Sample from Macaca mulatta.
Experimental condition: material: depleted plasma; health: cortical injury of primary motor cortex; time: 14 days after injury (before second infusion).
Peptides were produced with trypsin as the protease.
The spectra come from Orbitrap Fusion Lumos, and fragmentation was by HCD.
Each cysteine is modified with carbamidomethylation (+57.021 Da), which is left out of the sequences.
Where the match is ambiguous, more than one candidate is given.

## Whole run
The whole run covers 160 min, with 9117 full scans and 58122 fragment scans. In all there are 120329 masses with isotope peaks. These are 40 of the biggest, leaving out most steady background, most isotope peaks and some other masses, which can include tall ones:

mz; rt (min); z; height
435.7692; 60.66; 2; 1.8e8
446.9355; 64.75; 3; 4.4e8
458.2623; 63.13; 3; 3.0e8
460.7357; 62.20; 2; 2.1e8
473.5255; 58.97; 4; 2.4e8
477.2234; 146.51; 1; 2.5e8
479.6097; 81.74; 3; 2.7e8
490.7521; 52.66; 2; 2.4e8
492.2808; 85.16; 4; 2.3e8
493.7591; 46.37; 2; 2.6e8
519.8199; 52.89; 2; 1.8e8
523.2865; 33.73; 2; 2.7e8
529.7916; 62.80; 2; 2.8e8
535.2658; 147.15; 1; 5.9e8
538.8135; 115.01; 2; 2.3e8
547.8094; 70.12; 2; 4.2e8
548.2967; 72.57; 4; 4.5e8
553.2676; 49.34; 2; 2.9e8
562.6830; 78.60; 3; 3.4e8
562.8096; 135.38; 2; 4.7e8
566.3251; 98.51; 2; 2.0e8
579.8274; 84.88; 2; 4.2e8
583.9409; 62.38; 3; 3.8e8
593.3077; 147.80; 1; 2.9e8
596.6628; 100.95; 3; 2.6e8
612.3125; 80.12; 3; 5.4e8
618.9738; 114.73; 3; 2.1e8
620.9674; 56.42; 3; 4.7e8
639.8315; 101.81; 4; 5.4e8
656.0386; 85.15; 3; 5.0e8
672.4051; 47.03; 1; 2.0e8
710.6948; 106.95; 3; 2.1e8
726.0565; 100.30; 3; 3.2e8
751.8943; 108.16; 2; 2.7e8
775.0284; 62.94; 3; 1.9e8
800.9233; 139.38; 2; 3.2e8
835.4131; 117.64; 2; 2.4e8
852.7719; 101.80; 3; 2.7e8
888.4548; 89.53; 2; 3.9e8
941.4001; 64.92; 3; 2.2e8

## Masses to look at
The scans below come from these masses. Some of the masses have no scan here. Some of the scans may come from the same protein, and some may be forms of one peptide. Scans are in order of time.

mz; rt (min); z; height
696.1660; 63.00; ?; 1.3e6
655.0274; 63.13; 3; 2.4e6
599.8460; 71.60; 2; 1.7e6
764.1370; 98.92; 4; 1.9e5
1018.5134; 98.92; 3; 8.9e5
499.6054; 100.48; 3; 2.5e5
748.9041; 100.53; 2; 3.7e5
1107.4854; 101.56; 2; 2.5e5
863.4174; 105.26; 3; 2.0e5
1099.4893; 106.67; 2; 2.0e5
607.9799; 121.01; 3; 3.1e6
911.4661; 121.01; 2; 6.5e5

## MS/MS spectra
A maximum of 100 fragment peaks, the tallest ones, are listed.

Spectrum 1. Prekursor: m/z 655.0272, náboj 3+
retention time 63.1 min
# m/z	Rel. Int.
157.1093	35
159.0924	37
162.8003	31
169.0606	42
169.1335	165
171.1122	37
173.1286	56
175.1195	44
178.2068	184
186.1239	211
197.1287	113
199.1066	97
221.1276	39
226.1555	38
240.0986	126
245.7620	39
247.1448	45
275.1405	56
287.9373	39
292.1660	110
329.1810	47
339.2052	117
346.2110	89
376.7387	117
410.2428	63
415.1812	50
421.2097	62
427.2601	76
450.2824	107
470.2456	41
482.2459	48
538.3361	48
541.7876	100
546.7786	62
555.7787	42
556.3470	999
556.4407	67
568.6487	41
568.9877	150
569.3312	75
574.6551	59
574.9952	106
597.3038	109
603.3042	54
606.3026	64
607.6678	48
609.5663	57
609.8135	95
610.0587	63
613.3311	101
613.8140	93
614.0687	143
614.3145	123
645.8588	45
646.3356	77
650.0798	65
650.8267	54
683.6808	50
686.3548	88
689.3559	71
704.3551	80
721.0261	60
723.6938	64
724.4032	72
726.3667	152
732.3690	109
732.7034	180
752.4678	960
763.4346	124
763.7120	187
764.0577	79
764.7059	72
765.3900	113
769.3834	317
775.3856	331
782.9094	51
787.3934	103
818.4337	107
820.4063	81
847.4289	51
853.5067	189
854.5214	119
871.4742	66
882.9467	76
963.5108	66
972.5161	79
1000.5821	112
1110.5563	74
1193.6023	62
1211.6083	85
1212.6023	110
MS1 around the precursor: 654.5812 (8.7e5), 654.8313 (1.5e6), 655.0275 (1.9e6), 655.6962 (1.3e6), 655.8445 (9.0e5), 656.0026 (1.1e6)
Explained peaks: {"y5": 556.3470, "y7": 752.4678, "y8": 853.5067, "b3": 240.0986, "y7++": 376.7387, "internal PIQ": 339.2052, "b8": 765.3900, "y9": 1000.5821, "b12 isotope": 1212.6023, "b12-H2O++": 597.3038, "y3": 346.2110, "internal PKDPTF": 686.3548, "b12": 1211.6083, "b14++": 704.3551, "y8++": 427.2601, "b11": 1110.5563, "b12++": 606.3026, "internal PIQA": 410.2428, "b12-H2O": 1193.6023, "b11-H2O++": 546.7786, "b10++": 482.2459, "y3-NH3": 329.1810, "b11++": 555.7787, "b2": 169.0606}
Interpretation: AN[Ammonia-loss]AGKPKDPTFTPVPIQAK
Posterior probability: 40%

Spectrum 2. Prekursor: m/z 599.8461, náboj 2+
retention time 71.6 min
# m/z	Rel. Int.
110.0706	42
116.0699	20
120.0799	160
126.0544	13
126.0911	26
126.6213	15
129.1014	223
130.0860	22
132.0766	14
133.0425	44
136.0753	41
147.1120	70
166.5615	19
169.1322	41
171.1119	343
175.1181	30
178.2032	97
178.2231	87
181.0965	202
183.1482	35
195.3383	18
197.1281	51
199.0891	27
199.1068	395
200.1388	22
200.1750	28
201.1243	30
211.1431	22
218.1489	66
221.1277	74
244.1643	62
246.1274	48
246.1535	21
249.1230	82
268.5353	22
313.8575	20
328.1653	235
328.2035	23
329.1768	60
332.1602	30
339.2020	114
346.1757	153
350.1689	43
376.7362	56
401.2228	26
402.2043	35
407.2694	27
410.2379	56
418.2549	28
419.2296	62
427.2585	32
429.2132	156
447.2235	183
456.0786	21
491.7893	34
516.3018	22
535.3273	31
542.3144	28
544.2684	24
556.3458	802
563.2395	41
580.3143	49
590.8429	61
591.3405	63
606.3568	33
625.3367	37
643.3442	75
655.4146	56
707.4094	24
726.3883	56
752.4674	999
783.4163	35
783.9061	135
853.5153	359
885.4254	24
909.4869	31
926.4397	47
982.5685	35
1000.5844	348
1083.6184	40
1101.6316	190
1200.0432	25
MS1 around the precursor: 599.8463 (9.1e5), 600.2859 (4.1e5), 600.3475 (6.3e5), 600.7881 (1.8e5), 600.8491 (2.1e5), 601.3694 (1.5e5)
Explained peaks: {"y7": 752.4674, "y5": 556.3458, "b2": 199.1068, "y8": 853.5153, "y9": 1000.5844, "a2": 171.1119, "b3-H2O": 328.1653, "y1-H2O": 129.1014, "b2-H2O": 181.0965, "y10": 1101.6316, "b4": 447.2235, "imm(F)": 120.0799, "b4-H2O": 429.2132, "b3": 346.1757, "internal PIQ": 339.2020, "internal TF": 249.1230, "b6": 643.3442, "internal TF-CO": 221.1277, "y1": 147.1120, "y2": 218.1489, "p-NH3++": 591.3405, "a4": 419.2296, "p-H2O++": 590.8429, "y3-NH3": 329.1768, "y6": 655.4146, "internal PIQA": 410.2379, "y7++": 376.7362, "internal PV": 197.1281, "internal TFT": 350.1689, "internal PV-CO": 169.1322, "y10-H2O": 1083.6184, "b6-H2O": 625.3367, "internal PI-CO": 183.1482, "y9-H2O": 982.5685, "y9-H2O++": 491.7893, "internal PVPIQA": 606.3568, "y8++": 427.2585, "internal PVPIQ": 535.3273, "internal TFT-H2O": 332.1602, "y2-NH3": 201.1243, "y10-H2O++": 542.3144, "y8-H2O++": 418.2549, "b5": 544.2684, "y1-NH3": 130.0860, "internal PI": 211.1431, "y2-H2O": 200.1388}
Interpretation: PTFTPVPIQAK
Posterior probability: 99%

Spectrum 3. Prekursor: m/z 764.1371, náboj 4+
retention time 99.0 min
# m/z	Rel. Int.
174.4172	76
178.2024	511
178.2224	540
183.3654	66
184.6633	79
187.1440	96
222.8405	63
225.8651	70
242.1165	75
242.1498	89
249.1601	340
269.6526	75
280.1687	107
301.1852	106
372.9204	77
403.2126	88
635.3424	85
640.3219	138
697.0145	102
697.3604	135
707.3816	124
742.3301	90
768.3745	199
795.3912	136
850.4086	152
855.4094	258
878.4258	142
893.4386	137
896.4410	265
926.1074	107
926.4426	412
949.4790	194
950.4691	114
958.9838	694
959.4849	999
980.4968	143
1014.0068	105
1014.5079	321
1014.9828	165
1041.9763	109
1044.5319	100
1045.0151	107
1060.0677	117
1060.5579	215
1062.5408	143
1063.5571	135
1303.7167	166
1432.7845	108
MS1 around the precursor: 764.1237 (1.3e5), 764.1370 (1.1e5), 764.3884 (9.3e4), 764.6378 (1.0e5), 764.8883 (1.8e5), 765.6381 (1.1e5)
Explained peaks: {"y16++ isotope": 959.4849, "y16++": 958.9838, "y17-NH3++": 1014.5079, "b8": 896.4410, "y8": 949.4790, "y11": 1303.7167, "y7": 850.4086, "y9": 1062.5408, "b8-H2O": 878.4258, "b7": 795.3912, "y12-H2O++": 707.3816, "y16-NH3++": 950.4691, "y17-H2O++": 1014.0068, "y9-H2O": 1044.5319, "b6": 635.3424, "b2": 242.1165}
Interpretation: [Acetyl]-AQKPPACTLQPECVQQLLVCSQEAKK
Posterior probability: 90%

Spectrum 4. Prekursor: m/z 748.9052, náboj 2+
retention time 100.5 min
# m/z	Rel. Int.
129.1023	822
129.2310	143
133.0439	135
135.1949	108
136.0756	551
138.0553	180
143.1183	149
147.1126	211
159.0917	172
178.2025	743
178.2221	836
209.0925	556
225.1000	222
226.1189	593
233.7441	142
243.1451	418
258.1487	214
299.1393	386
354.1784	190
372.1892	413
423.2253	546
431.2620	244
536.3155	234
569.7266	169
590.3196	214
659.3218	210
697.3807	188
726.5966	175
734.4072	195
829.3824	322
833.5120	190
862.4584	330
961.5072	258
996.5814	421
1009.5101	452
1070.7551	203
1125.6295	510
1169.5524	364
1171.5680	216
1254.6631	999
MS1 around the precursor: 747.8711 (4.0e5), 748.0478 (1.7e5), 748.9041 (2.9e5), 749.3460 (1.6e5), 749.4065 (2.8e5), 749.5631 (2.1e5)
Explained peaks: {"y10": 1254.6631, "y1-H2O": 129.1023, "b2-NH3": 226.1189, "imm(Y)": 136.0756, "y3": 423.2253, "y9": 1125.6295, "y8": 996.5814, "b2": 243.1451, "b3": 372.1892, "b8": 961.5072, "y4": 536.3155, "y2-H2O": 258.1487, "y1": 147.1126, "b3-H2O": 354.1784, "y7": 833.5120}
Interpretation: NKEEYLALIFEK
Posterior probability: 99%

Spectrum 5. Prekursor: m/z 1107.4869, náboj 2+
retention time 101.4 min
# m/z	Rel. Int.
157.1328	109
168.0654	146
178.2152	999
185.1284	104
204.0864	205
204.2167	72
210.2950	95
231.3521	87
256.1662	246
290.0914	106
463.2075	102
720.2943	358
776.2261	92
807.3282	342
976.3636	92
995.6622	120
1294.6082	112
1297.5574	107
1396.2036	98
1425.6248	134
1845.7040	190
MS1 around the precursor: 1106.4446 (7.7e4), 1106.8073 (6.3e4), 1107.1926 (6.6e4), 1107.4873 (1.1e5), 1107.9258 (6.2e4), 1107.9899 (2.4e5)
Explained peaks: {"y6": 720.2943, "y7": 807.3282, "b3": 256.1662, "y16": 1845.7040, "a2": 157.1328, "b2": 185.1284, "y4": 463.2075}
Interpretation: AIAIASDM[Oxidation]QDDFISPCGACR
Posterior probability: 90%

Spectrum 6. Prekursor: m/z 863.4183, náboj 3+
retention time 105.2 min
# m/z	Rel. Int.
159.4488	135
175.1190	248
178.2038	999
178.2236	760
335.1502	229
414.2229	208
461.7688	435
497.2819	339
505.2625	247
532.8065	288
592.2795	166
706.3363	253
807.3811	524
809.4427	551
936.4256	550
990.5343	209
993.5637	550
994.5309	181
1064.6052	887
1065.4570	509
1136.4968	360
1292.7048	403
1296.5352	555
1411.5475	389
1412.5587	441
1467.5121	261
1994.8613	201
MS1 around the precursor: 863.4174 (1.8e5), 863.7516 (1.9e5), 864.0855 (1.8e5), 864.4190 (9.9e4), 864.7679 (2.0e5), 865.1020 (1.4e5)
Explained peaks: {"b10": 1064.6052, "y11": 1296.5352, "b7": 809.4427, "y8": 936.4256, "b9": 993.5637, "y7": 807.3811, "y9": 1065.4570, "y12 isotope": 1412.5587, "b8++": 461.7688, "b12": 1292.7048, "y12": 1411.5475, "y10": 1136.4968, "b9++": 497.2819, "b10++": 532.8065, "y6": 706.3363, "y1": 175.1190, "y4": 505.2625, "y2": 335.1502, "b3": 414.2229, "y5": 592.2795}
Interpretation: AWRPALNLAALDCAEETNSAVCR
Posterior probability: 99%

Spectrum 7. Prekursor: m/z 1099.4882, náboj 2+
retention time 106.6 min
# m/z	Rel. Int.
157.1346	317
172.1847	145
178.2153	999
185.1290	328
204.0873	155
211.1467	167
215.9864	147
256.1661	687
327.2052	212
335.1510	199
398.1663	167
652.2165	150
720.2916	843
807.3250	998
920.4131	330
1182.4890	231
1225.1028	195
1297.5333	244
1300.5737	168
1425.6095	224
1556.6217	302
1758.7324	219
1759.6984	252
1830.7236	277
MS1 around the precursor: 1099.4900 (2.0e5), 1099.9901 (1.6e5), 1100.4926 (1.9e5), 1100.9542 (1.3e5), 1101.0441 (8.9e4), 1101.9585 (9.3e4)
Relative to scan 5, the neutral mass is about 16.00 Da lighter. The peaks in common include that scan's b2, b3, y6 and y7.
Explained peaks: {"y7": 807.3250, "y6": 720.2916, "b3": 256.1661, "y8": 920.4131, "b2": 185.1290, "a2": 157.1346, "y13": 1556.6217, "y11": 1297.5333, "y12": 1425.6095, "y2": 335.1510}
Interpretation: AIAIASDMQDDFISPCGACR
Posterior probability: 99%

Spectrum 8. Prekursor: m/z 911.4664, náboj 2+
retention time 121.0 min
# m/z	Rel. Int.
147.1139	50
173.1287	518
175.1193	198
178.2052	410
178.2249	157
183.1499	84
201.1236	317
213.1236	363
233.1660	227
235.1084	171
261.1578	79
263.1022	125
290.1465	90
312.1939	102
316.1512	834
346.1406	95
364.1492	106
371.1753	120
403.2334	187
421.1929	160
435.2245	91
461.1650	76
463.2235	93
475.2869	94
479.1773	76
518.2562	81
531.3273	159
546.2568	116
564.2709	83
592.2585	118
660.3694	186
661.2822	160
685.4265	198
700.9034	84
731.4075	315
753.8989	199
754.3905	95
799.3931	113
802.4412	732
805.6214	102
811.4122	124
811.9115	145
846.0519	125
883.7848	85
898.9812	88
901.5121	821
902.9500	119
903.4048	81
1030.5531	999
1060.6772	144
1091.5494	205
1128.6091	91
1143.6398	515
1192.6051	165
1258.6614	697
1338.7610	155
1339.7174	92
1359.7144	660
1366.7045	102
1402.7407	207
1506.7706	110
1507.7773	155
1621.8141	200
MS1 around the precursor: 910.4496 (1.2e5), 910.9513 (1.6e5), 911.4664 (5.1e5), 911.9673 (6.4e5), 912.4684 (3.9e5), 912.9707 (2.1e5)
Explained peaks: {"y9": 1030.5531, "b3": 316.1512, "y8": 901.5121, "y7": 802.4412, "y11": 1258.6614, "y12": 1359.7144, "a2": 173.1287, "y10": 1143.6398, "b2": 201.1236, "y6": 731.4075, "y14": 1621.8141, "y13++": 753.8989, "y1": 175.1193, "y3": 403.2334, "y5": 660.3694, "internal DF-CO": 235.1084, "b6-H2O": 661.2822, "y4": 531.3273, "y13 isotope": 1507.7773, "y14++ isotope": 811.9115, "internal DF": 263.1022, "y14++": 811.4122, "p-NH3++": 902.9500, "b5-H2O": 546.2568, "y13": 1506.7706, "internal DFT": 364.1492, "internal DFT-H2O": 346.1406, "b4": 463.2235, "a4": 435.2245, "y2": 290.1465, "b5": 564.2709, "b8-H2O": 903.4048, "internal DFTD": 479.1773}
Interpretation: SLDFTDLEVAAEKIDR
Posterior probability: 99%

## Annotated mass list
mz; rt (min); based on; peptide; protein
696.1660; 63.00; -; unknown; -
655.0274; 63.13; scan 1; AN[Ammonia-loss]AGKPKDPTFTPVPIQAK (only a guess); AGT, if the peptide is right
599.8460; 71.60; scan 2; PTFTPVPIQAK; AGT
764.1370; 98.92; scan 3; [Acetyl]-AQKPPACTLQPECVQQLLVCSQEAKK; CDA
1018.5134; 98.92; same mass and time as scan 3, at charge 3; [Acetyl]-AQKPPACTLQPECVQQLLVCSQEAKK; CDA
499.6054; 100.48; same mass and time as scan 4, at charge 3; NKEEYLALIFEK; QSOX1
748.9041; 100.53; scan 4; NKEEYLALIFEK; QSOX1
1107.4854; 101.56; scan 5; AIAIASDM[Oxidation]QDDFISPCGACR; CDA
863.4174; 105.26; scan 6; AWRPALNLAALDCAEETNSAVCR; QSOX1
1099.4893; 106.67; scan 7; AIAIASDMQDDFISPCGACR; CDA
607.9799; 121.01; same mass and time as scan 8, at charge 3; SLDFTDLEVAAEKIDR; AGT
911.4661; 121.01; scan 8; SLDFTDLEVAAEKIDR; AGT

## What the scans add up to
- Scans 2 and 8: 2 peptides of Angiotensinogen (AGT, G7MFR4). These scans cover residues 65-75 and 238-253 of its 485 residues. Scan 1 may belong here too.
- Scans 3, 5 and 7: 2 peptides of Cytidine deaminase (CDA, A0A5F8AKG9). These scans cover residues 2-27 and 84-103 of its 182 residues.
- Scans 4 and 6: 2 peptides of Sulfhydryl oxidase (QSOX1, H9YYW9). These scans cover residues 89-111 and 183-194 of its 747 residues.